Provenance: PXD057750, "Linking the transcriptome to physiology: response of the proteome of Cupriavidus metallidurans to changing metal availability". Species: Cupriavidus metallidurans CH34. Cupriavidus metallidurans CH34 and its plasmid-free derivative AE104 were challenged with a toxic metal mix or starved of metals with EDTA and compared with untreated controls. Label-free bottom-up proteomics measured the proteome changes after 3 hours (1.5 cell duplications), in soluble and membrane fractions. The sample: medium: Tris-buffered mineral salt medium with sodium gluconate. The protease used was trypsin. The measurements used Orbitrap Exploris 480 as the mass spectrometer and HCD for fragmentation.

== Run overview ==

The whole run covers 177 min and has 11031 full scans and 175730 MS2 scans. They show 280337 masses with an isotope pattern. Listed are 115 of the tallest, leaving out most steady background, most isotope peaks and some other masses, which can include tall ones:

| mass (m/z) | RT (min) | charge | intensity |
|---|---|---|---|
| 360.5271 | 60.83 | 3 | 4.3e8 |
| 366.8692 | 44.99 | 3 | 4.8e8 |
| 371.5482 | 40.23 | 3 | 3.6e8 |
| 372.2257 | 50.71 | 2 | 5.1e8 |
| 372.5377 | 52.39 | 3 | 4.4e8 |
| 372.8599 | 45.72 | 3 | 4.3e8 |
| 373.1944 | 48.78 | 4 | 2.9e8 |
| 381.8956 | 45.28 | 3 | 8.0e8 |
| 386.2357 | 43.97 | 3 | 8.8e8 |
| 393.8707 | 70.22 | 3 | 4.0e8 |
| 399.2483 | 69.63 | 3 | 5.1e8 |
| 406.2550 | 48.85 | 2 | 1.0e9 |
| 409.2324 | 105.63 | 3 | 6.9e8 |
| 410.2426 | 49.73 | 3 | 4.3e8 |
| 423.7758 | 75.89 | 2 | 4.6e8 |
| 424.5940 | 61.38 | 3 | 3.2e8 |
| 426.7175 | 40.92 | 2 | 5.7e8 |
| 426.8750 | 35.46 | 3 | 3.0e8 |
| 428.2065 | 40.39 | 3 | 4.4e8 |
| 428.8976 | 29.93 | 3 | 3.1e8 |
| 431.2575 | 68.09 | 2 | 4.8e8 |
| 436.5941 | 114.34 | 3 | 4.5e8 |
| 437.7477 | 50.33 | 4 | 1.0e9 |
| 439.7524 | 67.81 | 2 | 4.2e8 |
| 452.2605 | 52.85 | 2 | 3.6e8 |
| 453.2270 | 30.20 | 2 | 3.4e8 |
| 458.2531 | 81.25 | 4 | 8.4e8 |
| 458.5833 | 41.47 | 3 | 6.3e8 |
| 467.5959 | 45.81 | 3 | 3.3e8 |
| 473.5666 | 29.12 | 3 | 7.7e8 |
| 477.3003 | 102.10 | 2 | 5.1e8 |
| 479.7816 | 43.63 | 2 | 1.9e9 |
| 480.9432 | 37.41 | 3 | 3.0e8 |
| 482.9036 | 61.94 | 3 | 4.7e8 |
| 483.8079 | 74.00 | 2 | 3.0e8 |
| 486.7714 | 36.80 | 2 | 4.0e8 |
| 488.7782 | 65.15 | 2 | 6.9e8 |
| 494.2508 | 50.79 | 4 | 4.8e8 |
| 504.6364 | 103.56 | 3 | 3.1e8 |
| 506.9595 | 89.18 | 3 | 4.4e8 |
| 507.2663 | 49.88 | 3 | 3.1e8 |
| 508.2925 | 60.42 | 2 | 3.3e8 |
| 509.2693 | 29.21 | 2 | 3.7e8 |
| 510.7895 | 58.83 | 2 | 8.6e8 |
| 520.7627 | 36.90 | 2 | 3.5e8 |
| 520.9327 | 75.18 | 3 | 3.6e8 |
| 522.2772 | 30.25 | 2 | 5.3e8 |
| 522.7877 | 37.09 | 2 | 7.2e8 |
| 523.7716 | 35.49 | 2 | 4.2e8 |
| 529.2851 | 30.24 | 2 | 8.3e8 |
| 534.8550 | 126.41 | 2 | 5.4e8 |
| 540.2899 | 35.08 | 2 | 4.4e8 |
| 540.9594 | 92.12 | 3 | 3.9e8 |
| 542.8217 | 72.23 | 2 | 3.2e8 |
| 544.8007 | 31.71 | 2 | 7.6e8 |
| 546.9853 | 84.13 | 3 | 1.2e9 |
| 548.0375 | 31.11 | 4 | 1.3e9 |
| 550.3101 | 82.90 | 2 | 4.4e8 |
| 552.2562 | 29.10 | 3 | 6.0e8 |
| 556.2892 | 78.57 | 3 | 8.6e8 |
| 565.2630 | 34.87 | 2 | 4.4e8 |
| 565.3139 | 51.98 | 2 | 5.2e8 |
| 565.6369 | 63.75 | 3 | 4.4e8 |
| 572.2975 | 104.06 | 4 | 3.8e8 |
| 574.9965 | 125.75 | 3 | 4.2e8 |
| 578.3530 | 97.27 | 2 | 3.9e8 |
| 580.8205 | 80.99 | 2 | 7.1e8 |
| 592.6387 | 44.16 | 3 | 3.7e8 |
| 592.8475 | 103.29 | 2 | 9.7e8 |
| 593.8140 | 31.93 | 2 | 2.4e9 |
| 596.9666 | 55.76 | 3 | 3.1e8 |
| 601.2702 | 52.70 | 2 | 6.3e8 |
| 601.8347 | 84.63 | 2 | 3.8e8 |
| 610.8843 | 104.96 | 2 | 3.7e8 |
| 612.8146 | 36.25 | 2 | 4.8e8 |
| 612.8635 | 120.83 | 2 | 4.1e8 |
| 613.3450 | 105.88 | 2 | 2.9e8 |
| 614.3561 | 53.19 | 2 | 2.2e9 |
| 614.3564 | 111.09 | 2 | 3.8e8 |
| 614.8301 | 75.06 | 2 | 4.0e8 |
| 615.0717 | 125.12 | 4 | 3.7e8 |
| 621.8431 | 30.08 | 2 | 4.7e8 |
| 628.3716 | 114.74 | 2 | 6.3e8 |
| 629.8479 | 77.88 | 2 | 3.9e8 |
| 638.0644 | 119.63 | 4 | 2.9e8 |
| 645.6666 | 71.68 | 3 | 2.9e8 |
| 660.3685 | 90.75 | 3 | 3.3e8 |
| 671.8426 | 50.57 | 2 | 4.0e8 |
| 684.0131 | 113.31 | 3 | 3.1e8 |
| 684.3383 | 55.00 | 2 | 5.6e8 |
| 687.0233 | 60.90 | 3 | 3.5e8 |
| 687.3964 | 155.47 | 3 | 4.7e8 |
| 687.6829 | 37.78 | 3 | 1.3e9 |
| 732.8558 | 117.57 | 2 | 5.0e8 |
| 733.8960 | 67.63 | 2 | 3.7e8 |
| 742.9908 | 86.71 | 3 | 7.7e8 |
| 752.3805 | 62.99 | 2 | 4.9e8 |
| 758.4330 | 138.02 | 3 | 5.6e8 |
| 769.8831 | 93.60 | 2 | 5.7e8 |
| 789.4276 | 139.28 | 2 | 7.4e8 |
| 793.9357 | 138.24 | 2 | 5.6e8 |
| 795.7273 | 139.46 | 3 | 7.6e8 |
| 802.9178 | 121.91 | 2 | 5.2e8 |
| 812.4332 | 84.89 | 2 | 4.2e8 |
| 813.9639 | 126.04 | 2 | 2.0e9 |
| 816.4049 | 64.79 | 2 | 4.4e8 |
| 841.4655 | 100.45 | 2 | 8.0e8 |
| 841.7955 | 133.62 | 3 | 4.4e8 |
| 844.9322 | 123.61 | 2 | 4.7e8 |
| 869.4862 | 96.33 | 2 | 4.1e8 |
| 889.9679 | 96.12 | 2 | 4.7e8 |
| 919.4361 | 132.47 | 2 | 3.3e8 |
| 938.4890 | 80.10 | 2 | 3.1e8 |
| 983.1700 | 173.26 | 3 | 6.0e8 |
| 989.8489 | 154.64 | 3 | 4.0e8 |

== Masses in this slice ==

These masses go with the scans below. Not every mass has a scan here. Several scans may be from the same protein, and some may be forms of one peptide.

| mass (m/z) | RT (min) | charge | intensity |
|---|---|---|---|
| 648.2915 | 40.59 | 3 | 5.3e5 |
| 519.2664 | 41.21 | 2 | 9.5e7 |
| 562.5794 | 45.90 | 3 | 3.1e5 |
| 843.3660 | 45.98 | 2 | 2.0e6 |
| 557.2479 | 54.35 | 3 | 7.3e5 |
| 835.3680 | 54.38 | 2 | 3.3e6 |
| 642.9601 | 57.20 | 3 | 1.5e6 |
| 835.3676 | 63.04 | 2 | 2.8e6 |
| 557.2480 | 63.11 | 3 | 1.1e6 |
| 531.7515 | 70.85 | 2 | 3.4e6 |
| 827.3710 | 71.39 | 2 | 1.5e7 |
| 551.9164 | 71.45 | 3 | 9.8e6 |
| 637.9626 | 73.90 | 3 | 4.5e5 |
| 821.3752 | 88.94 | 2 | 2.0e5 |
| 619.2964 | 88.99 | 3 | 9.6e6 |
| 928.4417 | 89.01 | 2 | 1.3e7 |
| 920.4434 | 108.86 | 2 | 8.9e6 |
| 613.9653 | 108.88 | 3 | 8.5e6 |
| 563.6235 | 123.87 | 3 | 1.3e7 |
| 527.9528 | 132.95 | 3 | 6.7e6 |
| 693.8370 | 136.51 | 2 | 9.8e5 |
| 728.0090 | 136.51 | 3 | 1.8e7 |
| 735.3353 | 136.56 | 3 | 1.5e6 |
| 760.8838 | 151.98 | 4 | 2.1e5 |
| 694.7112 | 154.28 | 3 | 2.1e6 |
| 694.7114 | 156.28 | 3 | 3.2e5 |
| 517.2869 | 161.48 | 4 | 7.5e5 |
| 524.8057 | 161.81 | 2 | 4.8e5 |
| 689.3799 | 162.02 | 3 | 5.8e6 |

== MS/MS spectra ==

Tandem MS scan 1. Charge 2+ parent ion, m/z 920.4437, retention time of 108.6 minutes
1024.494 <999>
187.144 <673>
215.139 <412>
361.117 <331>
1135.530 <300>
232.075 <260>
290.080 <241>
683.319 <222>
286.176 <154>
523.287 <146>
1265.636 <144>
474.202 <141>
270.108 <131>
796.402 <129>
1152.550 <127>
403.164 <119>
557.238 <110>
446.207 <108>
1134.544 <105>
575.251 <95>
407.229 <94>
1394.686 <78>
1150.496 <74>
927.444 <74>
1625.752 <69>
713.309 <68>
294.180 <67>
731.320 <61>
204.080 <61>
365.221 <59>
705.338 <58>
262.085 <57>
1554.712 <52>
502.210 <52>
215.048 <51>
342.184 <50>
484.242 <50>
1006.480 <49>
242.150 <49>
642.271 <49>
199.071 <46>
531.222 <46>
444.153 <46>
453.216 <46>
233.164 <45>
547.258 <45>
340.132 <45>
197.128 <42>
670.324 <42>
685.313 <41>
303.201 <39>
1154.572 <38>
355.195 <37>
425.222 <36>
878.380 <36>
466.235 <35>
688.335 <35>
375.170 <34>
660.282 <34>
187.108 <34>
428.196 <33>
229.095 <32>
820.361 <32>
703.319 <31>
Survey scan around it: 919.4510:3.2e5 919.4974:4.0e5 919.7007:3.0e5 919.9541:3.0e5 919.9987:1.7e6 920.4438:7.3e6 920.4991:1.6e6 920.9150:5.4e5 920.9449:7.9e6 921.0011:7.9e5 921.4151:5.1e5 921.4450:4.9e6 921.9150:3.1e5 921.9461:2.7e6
Fragment annotation:
ion	m/z
y9	1024.494
a2	187.144
b2	215.139
AC[Carbamidomethyl]E internal	361.117
y10-NH3	1135.530
AC[Carbamidomethyl] internal	232.075
C[Carbamidomethyl]E internal	290.080
y6	683.319
b3	286.176
y5	523.287
y11	1265.636
IAC[Carbamidomethyl]E internal	474.202
y7	796.402
y10	1152.550
C[Carbamidomethyl]EI internal	403.164
b5-H2O	557.238
b4	446.207
y10-H2O	1134.544
b5	575.251
y12	1394.686
y8	927.444
y14	1625.752
y2	294.180
AC[Carbamidomethyl]-CO internal	204.080
y3	365.221
C[Carbamidomethyl]E-CO internal	262.085
y13	1554.712
PML internal	342.184
y9-H2O	1006.480
IQ internal	242.150
C[Carbamidomethyl]EIQ internal	531.222
a5	547.258
b2-H2O	197.128
b6-H2O	670.324
b6	688.335
PMLC[Carbamidomethyl]GT internal	660.282
b4-H2O	428.196
Best hit: TIAC[Carbamidomethyl]EIQPMLC[Carbamidomethyl]GTAFK
Match probability: 0.99
Alternatives: none

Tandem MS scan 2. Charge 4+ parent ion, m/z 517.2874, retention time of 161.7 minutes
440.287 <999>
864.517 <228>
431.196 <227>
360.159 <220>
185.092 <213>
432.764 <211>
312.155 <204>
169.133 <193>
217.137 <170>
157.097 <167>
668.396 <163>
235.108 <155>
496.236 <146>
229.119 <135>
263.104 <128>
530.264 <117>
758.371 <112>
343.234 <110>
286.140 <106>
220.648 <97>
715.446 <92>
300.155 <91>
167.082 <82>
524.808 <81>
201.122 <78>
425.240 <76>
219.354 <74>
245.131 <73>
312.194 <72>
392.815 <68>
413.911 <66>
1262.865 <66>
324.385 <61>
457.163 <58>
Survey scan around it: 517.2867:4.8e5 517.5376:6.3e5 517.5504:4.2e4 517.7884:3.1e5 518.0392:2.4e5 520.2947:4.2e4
Fragment annotation:
ion	m/z
y4	440.287
y8	864.517
b4	431.196
b3	360.159
PS internal	185.092
y8++	432.764
PVD internal	312.155
a2	217.137
PS-CO internal	157.097
y6	668.396
DF-CO internal	235.108
LD internal	229.119
DF internal	263.104
b5	530.264
b7	758.371
y3	343.234
DAV internal	286.140
y4++	220.648
LDA internal	300.155
PS-H2O internal	167.082
y10++	524.808
LD-CO internal	201.122
PVDI internal	425.240
b2	245.131
Best hit: MLDAVIDFLPSPVDIPPVK
Match probability: 0.99
Alternatives: none

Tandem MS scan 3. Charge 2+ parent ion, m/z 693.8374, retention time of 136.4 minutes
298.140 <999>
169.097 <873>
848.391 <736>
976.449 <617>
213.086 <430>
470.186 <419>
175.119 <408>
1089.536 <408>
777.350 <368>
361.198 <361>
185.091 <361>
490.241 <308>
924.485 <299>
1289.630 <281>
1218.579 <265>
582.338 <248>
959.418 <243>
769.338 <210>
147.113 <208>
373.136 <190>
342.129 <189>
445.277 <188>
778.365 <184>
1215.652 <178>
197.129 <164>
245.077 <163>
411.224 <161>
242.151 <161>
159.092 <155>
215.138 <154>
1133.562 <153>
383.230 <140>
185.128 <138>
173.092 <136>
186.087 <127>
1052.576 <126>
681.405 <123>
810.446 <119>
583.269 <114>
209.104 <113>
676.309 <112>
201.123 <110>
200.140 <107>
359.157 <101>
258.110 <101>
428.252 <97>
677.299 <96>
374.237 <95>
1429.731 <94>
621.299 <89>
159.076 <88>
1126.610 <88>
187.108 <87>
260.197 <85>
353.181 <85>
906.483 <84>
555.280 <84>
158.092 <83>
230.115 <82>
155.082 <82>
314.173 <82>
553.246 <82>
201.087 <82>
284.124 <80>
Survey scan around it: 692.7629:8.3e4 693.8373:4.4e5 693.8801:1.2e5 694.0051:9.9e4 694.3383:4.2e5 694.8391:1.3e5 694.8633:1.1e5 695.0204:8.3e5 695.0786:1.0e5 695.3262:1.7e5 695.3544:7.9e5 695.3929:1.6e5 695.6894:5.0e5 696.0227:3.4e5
Fragment annotation:
ion	m/z
b3	298.140
b2	169.097
y7	848.391
y8	976.449
y1	175.119
y9	1089.536
y6	777.350
y2	361.198
y3	490.241
y10	1218.579
y8-NH3	959.418
DE internal	245.077
b4	411.224
LQ internal	242.151
W immonium	159.092
a4	383.230
AT internal	173.092
y5	676.309
ATAD internal	359.157
y1-NH3	158.092
AT-H2O internal	155.082
AEL internal	314.173
AE internal	201.087
Best hit: PAELQATADEWR
Match probability: 0.99
Alternatives: none

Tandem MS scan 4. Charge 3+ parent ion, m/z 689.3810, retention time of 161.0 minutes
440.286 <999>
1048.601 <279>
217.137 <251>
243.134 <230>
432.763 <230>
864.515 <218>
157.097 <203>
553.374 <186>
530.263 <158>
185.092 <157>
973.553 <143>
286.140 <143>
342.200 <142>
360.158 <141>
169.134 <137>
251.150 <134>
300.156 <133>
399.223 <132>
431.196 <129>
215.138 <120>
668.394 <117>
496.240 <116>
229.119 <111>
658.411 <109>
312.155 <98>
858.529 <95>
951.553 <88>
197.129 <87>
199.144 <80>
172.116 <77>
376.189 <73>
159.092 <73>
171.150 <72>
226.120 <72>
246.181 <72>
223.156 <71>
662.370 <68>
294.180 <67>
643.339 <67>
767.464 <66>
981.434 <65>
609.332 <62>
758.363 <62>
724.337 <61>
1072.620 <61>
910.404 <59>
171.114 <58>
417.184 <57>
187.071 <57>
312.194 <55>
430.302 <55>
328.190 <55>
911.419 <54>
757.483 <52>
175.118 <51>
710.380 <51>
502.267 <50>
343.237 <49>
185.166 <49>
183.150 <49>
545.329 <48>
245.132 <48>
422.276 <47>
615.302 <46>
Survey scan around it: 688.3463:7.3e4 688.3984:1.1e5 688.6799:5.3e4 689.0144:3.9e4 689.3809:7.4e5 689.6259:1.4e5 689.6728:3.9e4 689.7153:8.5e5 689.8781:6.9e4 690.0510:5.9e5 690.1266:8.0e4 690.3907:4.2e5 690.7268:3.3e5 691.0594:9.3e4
The same neutral mass as scan 2, at another charge. Recurring here: scan 2's b3, b4, b5, y3, y4, y6, y8 and y8++.
Fragment annotation:
ion	m/z
y4	440.286
y10	1048.601
a2	217.137
y8++	432.763
y8	864.515
PS-CO internal	157.097
y5	553.374
b5	530.263
PS internal	185.092
DAV internal	286.140
b3	360.158
PV-CO internal	169.134
LDA internal	300.156
LDAV internal	399.223
b4	431.196
y6	668.394
PSPVD internal	496.240
LD internal	229.119
PVD internal	312.155
y9	951.553
PV internal	197.129
IDF internal	376.189
y2	246.181
PPV internal	294.180
b6	643.339
y7	767.464
AV internal	171.114
DA internal	187.071
a5	502.267
y3	343.237
b2	245.132
y4-H2O	422.276
Best hit: MLDAVIDFLPSPVDIPPVK
Match probability: 0.99
Alternatives: none
Likely co-fragmented peptide: IEVVVAENQLDTVLDAIVK, charge 3, m/z 690.06; its peaks: b2 243.134, b3 342.200, y4 430.302, y5 545.329, y6 658.411, y7 757.483, y8 858.529, y9 973.553

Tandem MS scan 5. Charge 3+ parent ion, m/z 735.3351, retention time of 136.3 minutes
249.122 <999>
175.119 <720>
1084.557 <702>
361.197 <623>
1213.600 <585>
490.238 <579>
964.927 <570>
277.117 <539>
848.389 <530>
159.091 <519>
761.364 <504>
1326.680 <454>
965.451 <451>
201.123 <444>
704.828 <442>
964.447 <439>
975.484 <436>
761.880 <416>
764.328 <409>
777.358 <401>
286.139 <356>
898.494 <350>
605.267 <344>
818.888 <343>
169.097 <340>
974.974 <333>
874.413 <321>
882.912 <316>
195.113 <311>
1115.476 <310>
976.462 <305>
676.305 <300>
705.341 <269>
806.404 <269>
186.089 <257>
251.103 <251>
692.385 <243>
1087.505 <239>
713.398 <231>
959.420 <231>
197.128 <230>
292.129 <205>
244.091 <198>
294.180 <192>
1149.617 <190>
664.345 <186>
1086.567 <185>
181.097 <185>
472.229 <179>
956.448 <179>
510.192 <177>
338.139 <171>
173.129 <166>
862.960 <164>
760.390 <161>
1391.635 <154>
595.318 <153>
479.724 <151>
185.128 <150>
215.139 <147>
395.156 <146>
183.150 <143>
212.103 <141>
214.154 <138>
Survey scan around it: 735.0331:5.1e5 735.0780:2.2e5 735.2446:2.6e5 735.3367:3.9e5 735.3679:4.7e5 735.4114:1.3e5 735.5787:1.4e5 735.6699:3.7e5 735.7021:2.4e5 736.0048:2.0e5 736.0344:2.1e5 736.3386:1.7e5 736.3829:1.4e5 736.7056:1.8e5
Compared with scan 3, this peptide measures about 817.32 Da heavier. Recurring here: that scan's y1, y2, y3, y5, y6, y7 and y8. Moved by the same mass: that scan's b3 to 1115.476 (b9 here).
Fragment annotation:
ion	m/z
a2	249.122
y1	175.119
y2	361.197
y3	490.238
b2	277.117
y7	848.389
W immonium	159.091
y13++	761.364
b8 isotope	965.451
y12++	704.828
b8	964.447
y6	777.358
y4	605.267
y14++	818.888
PA internal	169.097
y15-NH3++	874.413
y15++	882.912
b9	1115.476
y8	976.462
y5	676.305
y8-NH3	959.420
YQ internal	292.129
QD internal	244.091
y3-H2O	472.229
y12-NH3	1391.635
y8-H2O++	479.724
Best hit: FEYQDIPAELQATADEWR, carrying a sodium ion in place of a proton (+21.982 Da) at an undetermined site
Match probability: 0.90
Alternatives: none

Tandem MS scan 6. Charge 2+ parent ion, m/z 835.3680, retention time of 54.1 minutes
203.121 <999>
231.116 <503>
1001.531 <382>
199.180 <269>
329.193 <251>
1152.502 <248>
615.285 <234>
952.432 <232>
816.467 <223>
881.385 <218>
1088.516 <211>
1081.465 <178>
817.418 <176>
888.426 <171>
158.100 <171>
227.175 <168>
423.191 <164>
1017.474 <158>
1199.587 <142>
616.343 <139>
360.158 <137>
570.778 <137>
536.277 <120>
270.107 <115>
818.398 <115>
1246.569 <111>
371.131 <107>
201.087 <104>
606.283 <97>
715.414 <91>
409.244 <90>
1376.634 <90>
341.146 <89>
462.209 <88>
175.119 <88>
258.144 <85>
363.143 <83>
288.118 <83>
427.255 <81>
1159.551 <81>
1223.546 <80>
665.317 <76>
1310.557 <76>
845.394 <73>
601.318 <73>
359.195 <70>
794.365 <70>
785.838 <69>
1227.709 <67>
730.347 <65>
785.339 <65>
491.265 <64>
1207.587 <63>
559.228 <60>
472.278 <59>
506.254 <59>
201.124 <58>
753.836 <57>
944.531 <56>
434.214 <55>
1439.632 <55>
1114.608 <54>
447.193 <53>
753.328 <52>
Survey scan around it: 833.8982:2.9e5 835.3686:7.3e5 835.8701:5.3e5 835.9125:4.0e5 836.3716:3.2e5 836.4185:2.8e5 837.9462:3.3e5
Fragment annotation:
ion	m/z
a2	203.121
b2	231.116
y10	1152.502
y8	952.432
y7	881.385
y10-CH4SO	1088.516
y9	1081.465
y8-CH4SO	888.426
y3	423.191
y9-CH4SO	1017.474
b3	360.158
y4	536.277
ESA-H2O internal	270.107
y2-H2O	258.144
ESA internal	288.118
y11-CH4SO	1159.551
y11	1223.546
y5	665.317
y12	1310.557
y5-CH4SO	601.318
y3-CH4SO	359.195
y6	794.365
y4-CH4SO	472.278
y13	1439.632
b4	447.193
Best hit: MVESAAEASEELM[Oxidation]EK
Match probability: 0.99
Alternatives: none

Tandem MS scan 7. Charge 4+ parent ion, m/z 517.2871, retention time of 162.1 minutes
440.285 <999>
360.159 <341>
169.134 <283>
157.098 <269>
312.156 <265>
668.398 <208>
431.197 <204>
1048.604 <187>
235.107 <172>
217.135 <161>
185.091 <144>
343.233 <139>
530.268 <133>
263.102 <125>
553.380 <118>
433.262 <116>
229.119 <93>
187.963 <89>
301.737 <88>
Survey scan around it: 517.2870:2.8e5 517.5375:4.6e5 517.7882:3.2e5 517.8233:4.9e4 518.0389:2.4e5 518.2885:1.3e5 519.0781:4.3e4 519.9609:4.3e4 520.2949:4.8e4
The same precursor as scan 2 and at about the same time. The peaks in common include that scan's b3, b4, b5, y3, y4 and y6.
Fragment annotation:
ion	m/z
y4	440.285
b3	360.159
PS-CO internal	157.098
PVD internal	312.156
y6	668.398
b4	431.197
y10	1048.604
DF-CO internal	235.107
a2	217.135
PS internal	185.091
y3	343.233
b5	530.268
DF internal	263.102
LD internal	229.119
Best hit: MLDAVIDFLPSPVDIPPVK
Match probability: 0.90
Alternatives: none

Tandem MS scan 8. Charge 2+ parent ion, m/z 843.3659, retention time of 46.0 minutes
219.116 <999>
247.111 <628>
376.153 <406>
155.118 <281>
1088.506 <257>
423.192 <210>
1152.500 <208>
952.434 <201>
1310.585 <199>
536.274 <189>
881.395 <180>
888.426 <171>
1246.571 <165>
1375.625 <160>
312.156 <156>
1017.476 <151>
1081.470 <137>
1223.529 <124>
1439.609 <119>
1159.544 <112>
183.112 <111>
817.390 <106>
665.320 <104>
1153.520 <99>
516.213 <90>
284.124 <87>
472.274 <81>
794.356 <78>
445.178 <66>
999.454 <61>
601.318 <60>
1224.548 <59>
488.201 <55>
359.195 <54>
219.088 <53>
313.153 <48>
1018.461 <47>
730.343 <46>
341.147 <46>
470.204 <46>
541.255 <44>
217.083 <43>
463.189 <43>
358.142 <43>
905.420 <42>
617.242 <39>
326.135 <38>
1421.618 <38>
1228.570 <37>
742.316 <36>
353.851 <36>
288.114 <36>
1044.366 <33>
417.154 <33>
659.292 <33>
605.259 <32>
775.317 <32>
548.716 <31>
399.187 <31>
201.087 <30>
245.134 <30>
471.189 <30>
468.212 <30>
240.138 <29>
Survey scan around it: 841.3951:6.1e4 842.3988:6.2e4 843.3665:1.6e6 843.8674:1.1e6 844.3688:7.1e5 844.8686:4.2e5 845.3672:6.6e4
Compared with scan 6, this peptide measures about 16.00 Da heavier. The peaks in common include that scan's y6, y7, y8, y9, y10, y11, y12 and y13. Moved by the same mass: scan 6's b2 to 247.111, b3 to 376.153, b4 to 463.189.
Fragment annotation:
ion	m/z
a2	219.116
b2	247.111
b3	376.153
y10-CH4SO	1088.506
y3	423.192
y10	1152.500
y8	952.434
y12	1310.585
y4	536.274
y7	881.395
y8-CH4SO	888.426
y12-CH4SO	1246.571
y13-CH4SO	1375.625
b3-CH4SO	312.156
y9-CH4SO	1017.476
y9	1081.470
y11	1223.529
y13	1439.609
y11-CH4SO	1159.544
b2-CH4SO	183.112
y7-CH4SO	817.390
y5	665.320
b5-H2O	516.213
y4-CH4SO	472.274
y6	794.356
b4-H2O	445.178
y5-CH4SO	601.318
y3-CH4SO	359.195
ES internal	217.083
b4	463.189
b3-H2O	358.142
y13-H2O	1421.618
b6	605.259
b4-CH4SO	399.187
AE internal	201.087
y8-NH3++	468.212
Best hit: M[Oxidation]VESAAEASEELM[Oxidation]EK
Match probability: 0.99
Alternatives: none

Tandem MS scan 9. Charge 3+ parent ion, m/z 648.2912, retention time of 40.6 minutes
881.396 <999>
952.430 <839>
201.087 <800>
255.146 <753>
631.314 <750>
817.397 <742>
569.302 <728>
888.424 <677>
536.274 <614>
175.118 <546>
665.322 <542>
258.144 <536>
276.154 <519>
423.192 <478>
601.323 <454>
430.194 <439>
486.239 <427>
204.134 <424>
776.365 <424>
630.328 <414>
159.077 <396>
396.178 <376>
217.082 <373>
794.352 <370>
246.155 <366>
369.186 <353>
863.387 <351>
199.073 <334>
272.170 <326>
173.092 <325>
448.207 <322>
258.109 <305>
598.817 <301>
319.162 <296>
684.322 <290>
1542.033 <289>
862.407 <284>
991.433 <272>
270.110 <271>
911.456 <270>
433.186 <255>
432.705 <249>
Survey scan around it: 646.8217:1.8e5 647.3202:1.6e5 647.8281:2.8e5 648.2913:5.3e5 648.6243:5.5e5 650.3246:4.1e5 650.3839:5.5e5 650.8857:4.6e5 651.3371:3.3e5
Against scan 8, the neutral mass is about 257.13 Da heavier. Shared peaks include scan 8's y3, y4, y5, y6, y7 and y8. Moved by the same mass: scan 8's b6 to 862.407 (b8 here).
Fragment annotation:
ion	m/z
y7	881.396
y8	952.430
y7-CH4SO	817.397
y8-CH4SO	888.424
y4	536.274
y5	665.322
b2	258.144
y2	276.154
y3	423.192
y5-CH4SO	601.323
b4-H2O	486.239
y6-H2O	776.365
b7++	396.178
y6	794.352
y7-H2O	863.387
b8	862.407
b9	991.433
Best hit: EKM[Oxidation]VESAAEASEELM[Oxidation]EK
Match probability: 0.99
Alternatives: none

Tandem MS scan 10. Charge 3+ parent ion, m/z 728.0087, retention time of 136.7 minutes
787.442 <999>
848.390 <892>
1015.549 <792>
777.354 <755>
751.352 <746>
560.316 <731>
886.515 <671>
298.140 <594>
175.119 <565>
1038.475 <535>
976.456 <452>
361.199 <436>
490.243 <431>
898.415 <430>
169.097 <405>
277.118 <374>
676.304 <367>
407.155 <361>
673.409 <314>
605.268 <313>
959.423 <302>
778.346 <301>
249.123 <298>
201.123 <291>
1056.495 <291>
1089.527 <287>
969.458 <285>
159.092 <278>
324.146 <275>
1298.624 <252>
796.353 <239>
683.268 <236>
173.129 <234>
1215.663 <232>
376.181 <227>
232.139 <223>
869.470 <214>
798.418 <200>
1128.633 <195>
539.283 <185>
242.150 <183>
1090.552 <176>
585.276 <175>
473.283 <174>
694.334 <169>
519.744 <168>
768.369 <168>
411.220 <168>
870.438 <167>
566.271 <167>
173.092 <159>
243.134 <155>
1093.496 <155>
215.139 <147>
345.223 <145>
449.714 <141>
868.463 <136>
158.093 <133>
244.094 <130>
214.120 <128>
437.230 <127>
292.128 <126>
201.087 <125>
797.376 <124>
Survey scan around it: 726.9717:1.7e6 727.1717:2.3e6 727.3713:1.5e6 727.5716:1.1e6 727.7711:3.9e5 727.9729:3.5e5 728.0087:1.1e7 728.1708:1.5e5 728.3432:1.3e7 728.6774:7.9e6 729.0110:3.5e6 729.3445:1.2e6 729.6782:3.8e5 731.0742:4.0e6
Against scan 5, the neutral mass is about 21.98 Da lighter. Recurring here: that scan's y1, y2, y3, y4, y5, y6, y7 and y8. Moved by the same mass: that scan's b9 to 1093.496.
Fragment annotation:
ion	m/z
y7	848.390
y6	777.354
PAE internal	298.140
y1	175.119
y8	976.456
y2	361.199
y3	490.243
b2	277.118
y5	676.304
YQD internal	407.155
y4	605.268
y8-NH3	959.423
b6-H2O	778.346
a2	249.123
y9	1089.527
W immonium	159.092
b6	796.353
b5	683.268
PAELQ internal	539.283
b9	1093.496
y1-NH3	158.093
Best hit: FEYQDIPAELQATADEWR
Match probability: 0.99
Alternatives: none
Likely co-fragmented peptide: HWIEQGFASLEVNLSQLGR, charge 3, m/z 728.71; its peaks: y2 232.139, b2 324.146, y3 345.223, b3 437.230, y4 473.283, y5 560.316, b4 566.271, b5 694.334, b6 751.352, y7 787.442, y8 886.515, b7 898.415, b8 969.458, y9 1015.549, b9 1056.495, y10 1128.633, y11 1215.663, b11 1298.624

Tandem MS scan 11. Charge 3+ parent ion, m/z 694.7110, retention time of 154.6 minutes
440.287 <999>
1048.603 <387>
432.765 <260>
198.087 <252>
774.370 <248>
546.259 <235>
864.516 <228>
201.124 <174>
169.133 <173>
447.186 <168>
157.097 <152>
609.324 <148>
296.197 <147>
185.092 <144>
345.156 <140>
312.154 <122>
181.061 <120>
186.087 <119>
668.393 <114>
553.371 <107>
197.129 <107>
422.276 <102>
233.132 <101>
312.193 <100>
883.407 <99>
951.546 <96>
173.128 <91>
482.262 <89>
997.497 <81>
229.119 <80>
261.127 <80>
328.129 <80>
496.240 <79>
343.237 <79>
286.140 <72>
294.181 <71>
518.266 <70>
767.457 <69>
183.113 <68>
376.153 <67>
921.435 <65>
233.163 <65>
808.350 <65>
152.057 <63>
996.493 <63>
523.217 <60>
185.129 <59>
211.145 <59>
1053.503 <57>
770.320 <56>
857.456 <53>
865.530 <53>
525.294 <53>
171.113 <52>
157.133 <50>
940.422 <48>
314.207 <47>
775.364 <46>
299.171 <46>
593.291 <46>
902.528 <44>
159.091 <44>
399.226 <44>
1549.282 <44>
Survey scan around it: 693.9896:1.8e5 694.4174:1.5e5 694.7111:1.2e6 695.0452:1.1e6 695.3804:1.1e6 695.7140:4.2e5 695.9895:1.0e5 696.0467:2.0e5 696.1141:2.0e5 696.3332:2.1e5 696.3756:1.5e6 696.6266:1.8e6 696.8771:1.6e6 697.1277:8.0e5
Relative to scan 4, the neutral mass is about 15.99 Da heavier. The peaks in common include scan 4's y4, y5, y6, y7, y8, y8++, y9 and y10. Shifted by that mass: scan 4's b2 to 261.127, b3 to 376.153, b4 to 447.186, b5 to 546.259.
Fragment annotation:
ion	m/z
y4	440.287
y10	1048.603
y8++	432.765
b7	774.370
b5	546.259
y8	864.516
LD-CO internal	201.124
b4	447.186
PS-CO internal	157.097
PSPVDI internal	609.324
PS internal	185.092
b3-CH4SO	312.154
y6	668.393
y5	553.371
b2-CH4SO	197.129
y4-H2O	422.276
a2	233.132
y9	951.546
b5-CH4SO	482.262
LD internal	229.119
b2	261.127
PSPVD internal	496.240
y3	343.237
DAV internal	286.140
PPV internal	294.181
a5	518.266
y7	767.457
b3	376.153
b8	921.435
LP internal	211.145
AV internal	171.113
LDAV internal	399.226
Best hit: M[Oxidation]LDAVIDFLPSPVDIPPVK
Match probability: 0.99
Alternatives: none

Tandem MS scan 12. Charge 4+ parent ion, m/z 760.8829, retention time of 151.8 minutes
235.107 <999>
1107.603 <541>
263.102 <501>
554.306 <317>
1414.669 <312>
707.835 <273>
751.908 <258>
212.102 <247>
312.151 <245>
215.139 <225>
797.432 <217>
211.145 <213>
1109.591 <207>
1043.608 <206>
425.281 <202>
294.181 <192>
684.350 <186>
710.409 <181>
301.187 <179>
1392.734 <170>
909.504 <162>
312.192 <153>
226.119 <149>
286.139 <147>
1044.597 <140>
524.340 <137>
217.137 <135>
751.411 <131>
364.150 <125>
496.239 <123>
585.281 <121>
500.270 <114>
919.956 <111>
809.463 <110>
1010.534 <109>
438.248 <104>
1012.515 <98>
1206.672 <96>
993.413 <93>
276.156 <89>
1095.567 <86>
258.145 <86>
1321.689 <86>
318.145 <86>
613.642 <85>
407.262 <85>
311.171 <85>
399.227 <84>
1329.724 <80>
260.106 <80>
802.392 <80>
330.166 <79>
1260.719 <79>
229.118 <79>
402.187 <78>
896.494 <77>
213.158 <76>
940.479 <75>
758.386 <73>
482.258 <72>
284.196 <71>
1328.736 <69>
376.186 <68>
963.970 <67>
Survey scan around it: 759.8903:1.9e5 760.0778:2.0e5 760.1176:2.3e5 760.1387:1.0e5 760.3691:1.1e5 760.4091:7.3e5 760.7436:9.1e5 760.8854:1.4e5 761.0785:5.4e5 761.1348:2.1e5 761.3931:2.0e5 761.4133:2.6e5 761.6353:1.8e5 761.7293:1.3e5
Compared with scan 2, the neutral mass is about 974.38 Da heavier. Shared peaks include scan 2's b7. Moved by the same mass, divided by the ion's charge: that scan's y4 to 1414.669 (y13 here), y4++ to 707.835 (y13++ here), y8++ to 919.956 (y17++ here).
Fragment annotation:
ion	m/z
y13	1414.669
y13++	707.835
a2	217.137
y17++	919.956
y9	993.413
y2	276.156
y2-H2O	258.145
y17+++	613.642
b7	758.386
Best hit: MLDAVIDFLPSPVDIPPVKGVDESDDEK
Match probability: 0.60
Alternatives: something else - 0.40

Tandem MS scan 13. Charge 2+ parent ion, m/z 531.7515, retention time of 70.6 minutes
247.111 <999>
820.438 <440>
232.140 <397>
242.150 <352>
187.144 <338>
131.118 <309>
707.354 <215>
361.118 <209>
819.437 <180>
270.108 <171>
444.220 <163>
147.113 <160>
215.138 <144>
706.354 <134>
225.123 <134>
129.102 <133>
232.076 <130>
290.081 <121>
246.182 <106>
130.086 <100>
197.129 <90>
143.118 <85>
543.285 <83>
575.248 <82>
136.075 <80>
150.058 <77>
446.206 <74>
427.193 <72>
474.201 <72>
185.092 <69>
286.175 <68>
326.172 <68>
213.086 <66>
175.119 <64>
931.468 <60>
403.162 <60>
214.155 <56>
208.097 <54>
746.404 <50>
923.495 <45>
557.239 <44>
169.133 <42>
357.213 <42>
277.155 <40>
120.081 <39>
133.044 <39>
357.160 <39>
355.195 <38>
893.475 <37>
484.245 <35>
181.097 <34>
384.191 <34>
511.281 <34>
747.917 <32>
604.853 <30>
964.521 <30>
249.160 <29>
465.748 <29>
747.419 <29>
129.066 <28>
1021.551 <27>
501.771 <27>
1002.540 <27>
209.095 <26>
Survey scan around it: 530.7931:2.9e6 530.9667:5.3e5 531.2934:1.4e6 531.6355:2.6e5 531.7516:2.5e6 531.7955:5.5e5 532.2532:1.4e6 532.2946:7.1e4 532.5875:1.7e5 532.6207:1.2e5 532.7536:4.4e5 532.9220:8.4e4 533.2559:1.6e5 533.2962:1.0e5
Relative to scan 1, the neutral mass is about 777.38 Da lighter. The peaks in common include scan 1's b2, b3, b4 and b5. Moved by the same mass: scan 1's y8 to 150.058 (y1 here), y9 to 247.111 (y2 here).
Fragment annotation:
ion	m/z
y2	247.111
a2	187.144
AC[Carbamidomethyl]E internal	361.118
b2	215.138
b2-H2O	197.129
b5	575.248
y1	150.058
b4	446.206
IAC[Carbamidomethyl]E internal	474.201
b3	286.175
C[Carbamidomethyl]EI internal	403.162
b5-H2O	557.239
C(cam) immonium	133.044
y3-H2O	357.160
Best hit: TIAC[Carbamidomethyl]EIQPM
Match probability: 0.99
Alternatives: none

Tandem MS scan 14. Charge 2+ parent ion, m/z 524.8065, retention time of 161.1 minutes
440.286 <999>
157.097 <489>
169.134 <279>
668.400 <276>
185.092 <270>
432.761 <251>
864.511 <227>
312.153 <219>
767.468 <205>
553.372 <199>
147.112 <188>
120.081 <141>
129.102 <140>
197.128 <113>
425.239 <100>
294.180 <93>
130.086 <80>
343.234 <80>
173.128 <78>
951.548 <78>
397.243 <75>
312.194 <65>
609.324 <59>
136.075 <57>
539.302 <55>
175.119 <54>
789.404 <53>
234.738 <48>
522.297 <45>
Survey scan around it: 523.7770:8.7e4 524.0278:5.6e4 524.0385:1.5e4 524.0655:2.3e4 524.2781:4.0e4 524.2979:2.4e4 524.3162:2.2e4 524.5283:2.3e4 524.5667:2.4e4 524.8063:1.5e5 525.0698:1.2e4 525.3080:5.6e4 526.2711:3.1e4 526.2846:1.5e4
Against scan 7, this peptide measures about 1017.52 Da lighter. The peaks in common include that scan's y3, y4 and y6.
Fragment annotation:
ion	m/z
y4	440.286
a2	157.097
PV-CO internal	169.134
y6	668.400
b2	185.092
y8++	432.761
y8	864.511
PVD internal	312.153
y7	767.468
y5	553.372
y1	147.112
y1-H2O	129.102
PV internal	197.128
PVDI internal	425.239
PPV internal	294.180
y1-NH3	130.086
y3	343.234
y9	951.548
b6	609.324
Best hit: PSPVDIPPVK
Match probability: 0.99
Alternatives: none

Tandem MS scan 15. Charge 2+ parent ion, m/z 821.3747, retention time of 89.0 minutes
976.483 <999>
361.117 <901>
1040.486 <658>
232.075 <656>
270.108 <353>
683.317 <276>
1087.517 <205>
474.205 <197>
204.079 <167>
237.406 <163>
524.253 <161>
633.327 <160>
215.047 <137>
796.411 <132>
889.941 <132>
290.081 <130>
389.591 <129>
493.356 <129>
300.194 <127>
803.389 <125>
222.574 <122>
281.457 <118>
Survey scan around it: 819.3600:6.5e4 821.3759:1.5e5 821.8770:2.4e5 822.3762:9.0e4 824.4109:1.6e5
Fragment annotation:
ion	m/z
b3	361.117
y9	1040.486
b2	232.075
y6	683.317
b4	474.205
a2	204.079
y7	796.411
C[Carbamidomethyl]E internal	290.081
Best hit: AC[Carbamidomethyl]EIQPM[Oxidation]LC[Carbamidomethyl]GTAFK
Match probability: 0.85
Alternatives: something else - 0.15

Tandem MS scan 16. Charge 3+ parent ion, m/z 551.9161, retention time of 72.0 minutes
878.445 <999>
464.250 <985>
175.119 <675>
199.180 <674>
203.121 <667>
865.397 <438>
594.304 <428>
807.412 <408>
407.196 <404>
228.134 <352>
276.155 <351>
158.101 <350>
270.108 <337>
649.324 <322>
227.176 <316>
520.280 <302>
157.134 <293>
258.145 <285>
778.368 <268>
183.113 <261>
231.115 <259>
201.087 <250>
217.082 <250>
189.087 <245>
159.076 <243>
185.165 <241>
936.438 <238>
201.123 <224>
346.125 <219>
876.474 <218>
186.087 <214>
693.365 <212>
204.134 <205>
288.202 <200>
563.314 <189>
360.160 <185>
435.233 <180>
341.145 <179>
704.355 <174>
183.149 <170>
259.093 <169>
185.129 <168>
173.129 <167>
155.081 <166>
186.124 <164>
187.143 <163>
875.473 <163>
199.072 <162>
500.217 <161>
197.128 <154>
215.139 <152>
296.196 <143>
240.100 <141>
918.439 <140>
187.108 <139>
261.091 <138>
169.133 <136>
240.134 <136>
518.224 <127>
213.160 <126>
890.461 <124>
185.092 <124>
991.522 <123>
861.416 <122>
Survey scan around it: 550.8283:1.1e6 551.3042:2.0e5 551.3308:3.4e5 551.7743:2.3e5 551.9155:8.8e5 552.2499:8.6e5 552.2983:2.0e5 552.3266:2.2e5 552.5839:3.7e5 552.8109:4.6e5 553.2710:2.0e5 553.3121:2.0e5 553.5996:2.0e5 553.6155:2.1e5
Against scan 6, the neutral mass is about 15.99 Da lighter. Recurring here: that scan's b2 and b3. Moved by the same mass: that scan's y3 to 407.196, y4 to 520.280, y5 to 649.324, y6 to 778.368, y7 to 865.397.
Fragment annotation:
ion	m/z
a2	203.121
y7	865.397
y3	407.196
y2	276.155
y5	649.324
y4	520.280
y2-H2O	258.145
y6	778.368
b2	231.115
y8	936.438
SEE internal	346.125
b3	360.160
b5-H2O	500.217
y8-H2O	918.439
b5	518.224
Best hit: MVESAAEASEELMEK
Match probability: 0.99
Alternatives: none

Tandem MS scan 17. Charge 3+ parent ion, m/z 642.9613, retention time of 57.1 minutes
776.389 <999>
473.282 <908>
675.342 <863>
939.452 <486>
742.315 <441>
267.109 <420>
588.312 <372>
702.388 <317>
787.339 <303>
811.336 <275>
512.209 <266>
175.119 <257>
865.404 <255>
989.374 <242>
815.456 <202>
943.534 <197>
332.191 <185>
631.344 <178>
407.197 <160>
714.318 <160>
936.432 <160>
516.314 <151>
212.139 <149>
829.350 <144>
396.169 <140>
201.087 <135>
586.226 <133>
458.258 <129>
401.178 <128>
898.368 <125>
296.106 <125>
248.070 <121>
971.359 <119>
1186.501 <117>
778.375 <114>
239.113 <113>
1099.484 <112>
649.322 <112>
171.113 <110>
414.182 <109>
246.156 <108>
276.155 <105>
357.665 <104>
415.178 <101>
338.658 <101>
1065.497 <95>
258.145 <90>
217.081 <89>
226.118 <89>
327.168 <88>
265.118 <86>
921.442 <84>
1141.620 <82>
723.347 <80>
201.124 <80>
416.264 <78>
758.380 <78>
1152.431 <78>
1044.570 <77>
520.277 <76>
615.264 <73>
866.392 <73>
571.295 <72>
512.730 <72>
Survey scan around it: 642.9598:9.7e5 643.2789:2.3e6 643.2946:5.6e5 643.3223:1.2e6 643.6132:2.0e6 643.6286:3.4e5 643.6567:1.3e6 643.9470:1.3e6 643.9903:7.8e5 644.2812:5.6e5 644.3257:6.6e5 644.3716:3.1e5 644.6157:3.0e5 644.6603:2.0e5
Relative to scan 9, this peptide measures about 15.99 Da lighter. Recurring here: that scan's b2 and y2. Shifted by that mass: that scan's y3 to 407.197, y4 to 520.277, y5 to 649.322, y6 to 778.375, y7 to 865.404.
Fragment annotation:
ion	m/z
y7	865.404
y3	407.197
y8	936.432
y6	778.375
y5	649.322
y2	276.155
y9	1065.497
b2	258.145
y4	520.277
Best hit: EKM[Oxidation]VESAAEASEELMEK
Match probability: 0.90
Alternatives: none

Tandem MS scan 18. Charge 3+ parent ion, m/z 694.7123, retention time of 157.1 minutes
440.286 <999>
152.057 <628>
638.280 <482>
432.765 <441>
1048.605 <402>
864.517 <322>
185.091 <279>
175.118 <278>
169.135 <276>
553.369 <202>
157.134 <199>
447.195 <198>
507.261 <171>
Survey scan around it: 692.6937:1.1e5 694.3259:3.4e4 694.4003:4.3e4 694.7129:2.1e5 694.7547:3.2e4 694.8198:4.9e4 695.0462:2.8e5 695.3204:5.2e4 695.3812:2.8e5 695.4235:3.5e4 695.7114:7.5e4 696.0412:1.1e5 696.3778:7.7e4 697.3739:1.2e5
The same precursor as scan 11, but 3 min later. Recurring here: scan 11's b4, y4, y5, y8, y8++ and y10.
Fragment annotation:
ion	m/z
y4	440.286
y8++	432.765
y10	1048.605
y8	864.517
PS internal	185.091
y5	553.369
b4	447.195
Best hit: M[Oxidation]LDAVIDFLPSPVDIPPVK
Match probability: 0.90
Alternatives: none

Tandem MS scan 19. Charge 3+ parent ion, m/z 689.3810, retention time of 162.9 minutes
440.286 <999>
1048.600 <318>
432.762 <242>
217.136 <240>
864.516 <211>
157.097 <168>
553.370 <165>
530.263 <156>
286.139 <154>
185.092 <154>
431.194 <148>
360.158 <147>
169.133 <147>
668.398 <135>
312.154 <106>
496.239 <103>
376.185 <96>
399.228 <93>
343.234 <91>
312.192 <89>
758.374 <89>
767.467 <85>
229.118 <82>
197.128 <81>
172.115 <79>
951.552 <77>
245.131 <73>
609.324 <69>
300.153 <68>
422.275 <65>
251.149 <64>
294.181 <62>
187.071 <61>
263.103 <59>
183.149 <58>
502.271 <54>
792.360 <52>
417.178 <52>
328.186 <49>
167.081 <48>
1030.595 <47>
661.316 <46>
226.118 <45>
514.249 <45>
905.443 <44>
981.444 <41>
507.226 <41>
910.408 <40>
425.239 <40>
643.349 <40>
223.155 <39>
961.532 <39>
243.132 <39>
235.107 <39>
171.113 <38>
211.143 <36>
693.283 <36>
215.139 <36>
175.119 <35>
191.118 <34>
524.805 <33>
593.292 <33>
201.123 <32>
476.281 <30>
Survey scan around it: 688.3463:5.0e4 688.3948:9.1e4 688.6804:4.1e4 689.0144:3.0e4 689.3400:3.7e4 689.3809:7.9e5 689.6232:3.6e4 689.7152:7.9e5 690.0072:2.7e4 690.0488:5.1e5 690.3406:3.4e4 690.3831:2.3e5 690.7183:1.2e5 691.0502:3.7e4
Same precursor as scan 4, but 2 min later. Recurring here: that scan's y4, y5, y6, y7, y8, y8++, y9 and y10.
Fragment annotation:
ion	m/z
y4	440.286
y10	1048.600
y8++	432.762
a2	217.136
y8	864.516
PS-CO internal	157.097
y5	553.370
b5	530.263
DAV internal	286.139
PS internal	185.092
b4	431.194
b3	360.158
PV-CO internal	169.133
y6	668.398
PVD internal	312.154
PSPVD internal	496.239
IDF internal	376.185
y3	343.234
b7	758.374
y7	767.467
LD internal	229.118
PV internal	197.128
y9	951.552
b2	245.131
PSPVDI internal	609.324
LDA internal	300.153
y4-H2O	422.275
PPV internal	294.181
DA internal	187.071
DF internal	263.103
LP-CO internal	183.149
a5	502.271
VID internal	328.186
PS-H2O internal	167.081
y10-H2O	1030.595
b8	905.443
PVDI internal	425.239
b6	643.349
DF-CO internal	235.107
AV internal	171.113
LP internal	211.143
y10++	524.805
LD-CO internal	201.123
y9++	476.281
Best hit: MLDAVIDFLPSPVDIPPVK
Match probability: 0.99
Alternatives: none

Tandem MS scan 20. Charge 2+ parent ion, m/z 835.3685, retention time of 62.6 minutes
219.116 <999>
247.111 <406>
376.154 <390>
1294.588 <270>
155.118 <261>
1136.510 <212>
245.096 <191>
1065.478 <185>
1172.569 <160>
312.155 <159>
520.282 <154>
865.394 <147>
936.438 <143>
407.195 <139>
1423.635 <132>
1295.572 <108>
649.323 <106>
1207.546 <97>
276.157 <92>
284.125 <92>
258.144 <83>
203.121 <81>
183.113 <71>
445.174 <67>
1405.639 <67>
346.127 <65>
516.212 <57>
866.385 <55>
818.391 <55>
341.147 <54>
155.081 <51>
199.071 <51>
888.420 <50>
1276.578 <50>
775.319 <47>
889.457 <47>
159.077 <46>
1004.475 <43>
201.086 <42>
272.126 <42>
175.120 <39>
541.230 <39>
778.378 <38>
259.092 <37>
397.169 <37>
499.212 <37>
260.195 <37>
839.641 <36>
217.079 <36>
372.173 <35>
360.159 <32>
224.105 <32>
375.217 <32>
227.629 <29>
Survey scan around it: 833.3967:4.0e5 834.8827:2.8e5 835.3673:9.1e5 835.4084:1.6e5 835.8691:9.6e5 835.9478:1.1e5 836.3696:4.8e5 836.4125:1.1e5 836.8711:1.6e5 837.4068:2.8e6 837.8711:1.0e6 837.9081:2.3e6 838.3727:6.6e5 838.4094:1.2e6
Relative to scan 8, the neutral mass is about 15.99 Da lighter. Recurring here: that scan's b2 and b3. Shifted by that mass: that scan's y3 to 407.195, y4 to 520.282, y5 to 649.323, y6 to 778.378, y7 to 865.394.
Fragment annotation:
ion	m/z
a2	219.116
b2	247.111
b3	376.154
y12	1294.588
y10	1136.510
y9	1065.478
b3-CH4SO	312.155
y4	520.282
y7	865.394
y8	936.438
y3	407.195
y13	1423.635
y5	649.323
y11	1207.546
y2	276.157
y2-H2O	258.144
b2-CH4SO	183.113
b4-H2O	445.174
y13-H2O	1405.639
SEE internal	346.127
b5-H2O	516.212
y12-H2O	1276.578
SA internal	159.077
AE internal	201.086
AAE internal	272.126
y6	778.378
EE internal	259.092
Best hit: M[Oxidation]VESAAEASEELMEK
Match probability: 0.99
Alternatives: none

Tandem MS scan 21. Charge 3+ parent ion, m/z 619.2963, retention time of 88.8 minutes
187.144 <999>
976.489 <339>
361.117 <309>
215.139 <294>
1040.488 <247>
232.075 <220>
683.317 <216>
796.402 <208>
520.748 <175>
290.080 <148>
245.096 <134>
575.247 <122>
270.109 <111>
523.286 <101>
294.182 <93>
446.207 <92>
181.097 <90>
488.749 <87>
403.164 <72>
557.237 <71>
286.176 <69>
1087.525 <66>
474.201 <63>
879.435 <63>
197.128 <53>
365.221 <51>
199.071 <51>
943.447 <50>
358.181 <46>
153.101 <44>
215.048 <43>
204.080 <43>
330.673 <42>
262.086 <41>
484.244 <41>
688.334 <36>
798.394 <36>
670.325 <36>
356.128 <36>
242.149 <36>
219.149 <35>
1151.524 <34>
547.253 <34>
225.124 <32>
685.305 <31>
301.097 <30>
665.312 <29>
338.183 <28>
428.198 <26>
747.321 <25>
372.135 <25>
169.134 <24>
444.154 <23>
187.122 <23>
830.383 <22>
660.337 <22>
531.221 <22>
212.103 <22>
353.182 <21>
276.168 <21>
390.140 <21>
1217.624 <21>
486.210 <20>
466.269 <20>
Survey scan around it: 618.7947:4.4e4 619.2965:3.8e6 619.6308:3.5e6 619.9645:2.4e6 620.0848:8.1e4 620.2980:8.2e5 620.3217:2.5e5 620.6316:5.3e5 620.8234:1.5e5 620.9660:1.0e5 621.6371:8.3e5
Compared with scan 1, the neutral mass is about 15.99 Da heavier. Recurring here: scan 1's b4, b5, b6, y2, y3, y5, y6 and y7. Moved by the same mass: that scan's y8 to 943.447, y9 to 1040.488.
Fragment annotation:
ion	m/z
a2	187.144
y9-CH4SO	976.489
AC[Carbamidomethyl]E internal	361.117
b2	215.139
y9	1040.488
AC[Carbamidomethyl] internal	232.075
y6	683.317
y7	796.402
y9++	520.748
C[Carbamidomethyl]E internal	290.080
PM[Oxidation] internal	245.096
b5	575.247
y5	523.286
y2	294.182
b4	446.207
y9-CH4SO++	488.749
C[Carbamidomethyl]EI internal	403.164
b5-H2O	557.237
b3	286.176
IAC[Carbamidomethyl]E internal	474.201
y8-CH4SO	879.435
b2-H2O	197.128
y3	365.221
y8	943.447
PM[Oxidation]L internal	358.181
AC[Carbamidomethyl]-CO internal	204.080
C[Carbamidomethyl]E-CO internal	262.086
b6	688.334
b6-H2O	670.325
IQ internal	242.149
y10-NH3	1151.524
a5	547.253
y4-NH3++	225.124
y6-H2O	665.312
b4-H2O	428.198
a6	660.337
C[Carbamidomethyl]EIQ internal	531.221
y2-H2O	276.168
y4	466.269
Best hit: TIAC[Carbamidomethyl]EIQPM[Oxidation]LC[Carbamidomethyl]GTAFK
Match probability: 0.99
Alternatives: none

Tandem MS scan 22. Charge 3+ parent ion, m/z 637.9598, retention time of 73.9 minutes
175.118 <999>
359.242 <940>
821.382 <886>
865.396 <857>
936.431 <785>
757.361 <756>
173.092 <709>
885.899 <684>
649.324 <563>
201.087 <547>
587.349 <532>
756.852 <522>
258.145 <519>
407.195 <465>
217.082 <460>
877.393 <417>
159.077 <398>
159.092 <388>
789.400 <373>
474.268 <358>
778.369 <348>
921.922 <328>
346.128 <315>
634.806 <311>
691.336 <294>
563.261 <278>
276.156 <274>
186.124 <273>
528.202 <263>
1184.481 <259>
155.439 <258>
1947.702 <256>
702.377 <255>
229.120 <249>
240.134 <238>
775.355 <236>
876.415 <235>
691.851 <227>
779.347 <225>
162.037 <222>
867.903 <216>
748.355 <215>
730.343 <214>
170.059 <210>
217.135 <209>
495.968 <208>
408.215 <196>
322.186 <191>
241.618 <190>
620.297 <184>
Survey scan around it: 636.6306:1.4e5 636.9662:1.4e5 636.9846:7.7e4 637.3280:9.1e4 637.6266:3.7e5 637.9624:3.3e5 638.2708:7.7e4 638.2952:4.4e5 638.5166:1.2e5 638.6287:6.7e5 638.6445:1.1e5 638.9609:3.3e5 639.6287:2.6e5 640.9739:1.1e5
Fragment annotation:
ion	m/z
y7	865.396
y8	936.431
b7-H2O	757.361
y5	649.324
b2	258.145
y3	407.195
y6	778.369
y2	276.156
b2-H2O	240.134
b7	775.355
Best hit: EKMVESAAEASEELMEK as its M+1 isotope
Match probability: 0.90
Alternatives: none

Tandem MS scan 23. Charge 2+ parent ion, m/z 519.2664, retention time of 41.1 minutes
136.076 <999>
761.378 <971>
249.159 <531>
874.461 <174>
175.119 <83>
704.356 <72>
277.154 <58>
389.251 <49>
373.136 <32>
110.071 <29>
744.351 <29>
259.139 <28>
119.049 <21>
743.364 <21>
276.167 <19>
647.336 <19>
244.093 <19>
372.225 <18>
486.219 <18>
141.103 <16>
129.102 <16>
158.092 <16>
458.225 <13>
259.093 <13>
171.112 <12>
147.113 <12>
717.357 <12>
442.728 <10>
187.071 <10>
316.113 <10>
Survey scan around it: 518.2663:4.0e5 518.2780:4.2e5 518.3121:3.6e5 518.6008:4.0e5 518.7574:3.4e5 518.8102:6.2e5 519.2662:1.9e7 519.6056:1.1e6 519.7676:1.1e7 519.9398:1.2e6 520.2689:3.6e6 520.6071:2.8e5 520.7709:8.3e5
Fragment annotation:
ion	m/z
Y immonium	136.076
y7	761.378
a2	249.159
y8	874.461
y1	175.119
y6	704.356
b2	277.154
y3	389.251
GGEE internal	373.136
b7-H2O	744.351
y7-H2O	743.364
y2	276.167
y5	647.336
GGE internal	244.093
y3-NH3	372.225
y1-NH3	158.092
EE internal	259.093
LG internal	171.112
GE internal	187.071
GEE internal	316.113
Best hit: YLGGEELTR
Match probability: 0.99
Alternatives: none

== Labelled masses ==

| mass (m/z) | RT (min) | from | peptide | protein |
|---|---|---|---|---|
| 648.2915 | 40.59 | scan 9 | EKM[Oxidation]VESAAEASEELM[Oxidation]EK | fusA1 |
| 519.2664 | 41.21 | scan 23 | YLGGEELTR | fusA1 |
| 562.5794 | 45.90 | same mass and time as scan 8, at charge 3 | M[Oxidation]VESAAEASEELM[Oxidation]EK | fusA1 |
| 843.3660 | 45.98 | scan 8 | M[Oxidation]VESAAEASEELM[Oxidation]EK | fusA1 |
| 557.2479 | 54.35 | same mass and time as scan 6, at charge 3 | MVESAAEASEELM[Oxidation]EK | fusA1 |
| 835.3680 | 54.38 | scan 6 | MVESAAEASEELM[Oxidation]EK | fusA1 |
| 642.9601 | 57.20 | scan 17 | EKM[Oxidation]VESAAEASEELMEK | fusA1 |
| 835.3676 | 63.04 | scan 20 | M[Oxidation]VESAAEASEELMEK | fusA1 |
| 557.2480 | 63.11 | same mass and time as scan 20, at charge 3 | M[Oxidation]VESAAEASEELMEK | fusA1 |
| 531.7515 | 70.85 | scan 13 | TIAC[Carbamidomethyl]EIQPM | fusA1 |
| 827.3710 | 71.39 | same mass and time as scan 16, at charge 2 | MVESAAEASEELMEK | fusA1 |
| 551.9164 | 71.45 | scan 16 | MVESAAEASEELMEK | fusA1 |
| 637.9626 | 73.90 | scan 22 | EKMVESAAEASEELMEK as its M+1 isotope | fusA1 |
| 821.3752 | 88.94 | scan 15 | AC[Carbamidomethyl]EIQPM[Oxidation]LC[Carbamidomethyl]GTAFK | fusA1 |
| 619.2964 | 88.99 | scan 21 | TIAC[Carbamidomethyl]EIQPM[Oxidation]LC[Carbamidomethyl]GTAFK | fusA1 |
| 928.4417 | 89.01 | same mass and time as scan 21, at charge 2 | TIAC[Carbamidomethyl]EIQPM[Oxidation]LC[Carbamidomethyl]GTAFK | fusA1 |
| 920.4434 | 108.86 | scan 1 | TIAC[Carbamidomethyl]EIQPMLC[Carbamidomethyl]GTAFK | fusA1 |
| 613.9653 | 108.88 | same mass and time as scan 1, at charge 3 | TIAC[Carbamidomethyl]EIQPMLC[Carbamidomethyl]GTAFK | fusA1 |
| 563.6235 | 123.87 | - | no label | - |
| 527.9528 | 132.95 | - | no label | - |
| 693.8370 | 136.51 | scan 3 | PAELQATADEWR | fusA1 |
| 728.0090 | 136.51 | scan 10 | FEYQDIPAELQATADEWR | fusA1 |
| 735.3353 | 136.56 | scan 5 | FEYQDIPAELQATADEWR plus a sodium ion in place of a proton (+21.982 Da), site not determined | fusA1 |
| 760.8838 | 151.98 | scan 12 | MLDAVIDFLPSPVDIPPVKGVDESDDEK (uncertain) | fusA1, if the peptide is right |
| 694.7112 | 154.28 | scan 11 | M[Oxidation]LDAVIDFLPSPVDIPPVK | fusA1 |
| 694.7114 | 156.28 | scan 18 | M[Oxidation]LDAVIDFLPSPVDIPPVK | fusA1 |
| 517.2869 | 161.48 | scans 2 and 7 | MLDAVIDFLPSPVDIPPVK | fusA1 |
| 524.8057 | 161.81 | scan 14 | PSPVDIPPVK | fusA1 |
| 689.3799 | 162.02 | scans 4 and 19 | MLDAVIDFLPSPVDIPPVK | fusA1 |

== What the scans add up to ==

- Scans 1, 2, 3, 4, 5, 6, 7, 8, 9, 10, 11, 13, 14, 15, 16, 17, 18, 19, 20, 21, 22 and 23: 10 peptides of Elongation factor G 1 (fusA1, Q1LI29). These scans cover residues 202-245, 256-271 and 278-296 of its 703 residues. Scan 12 may belong here too.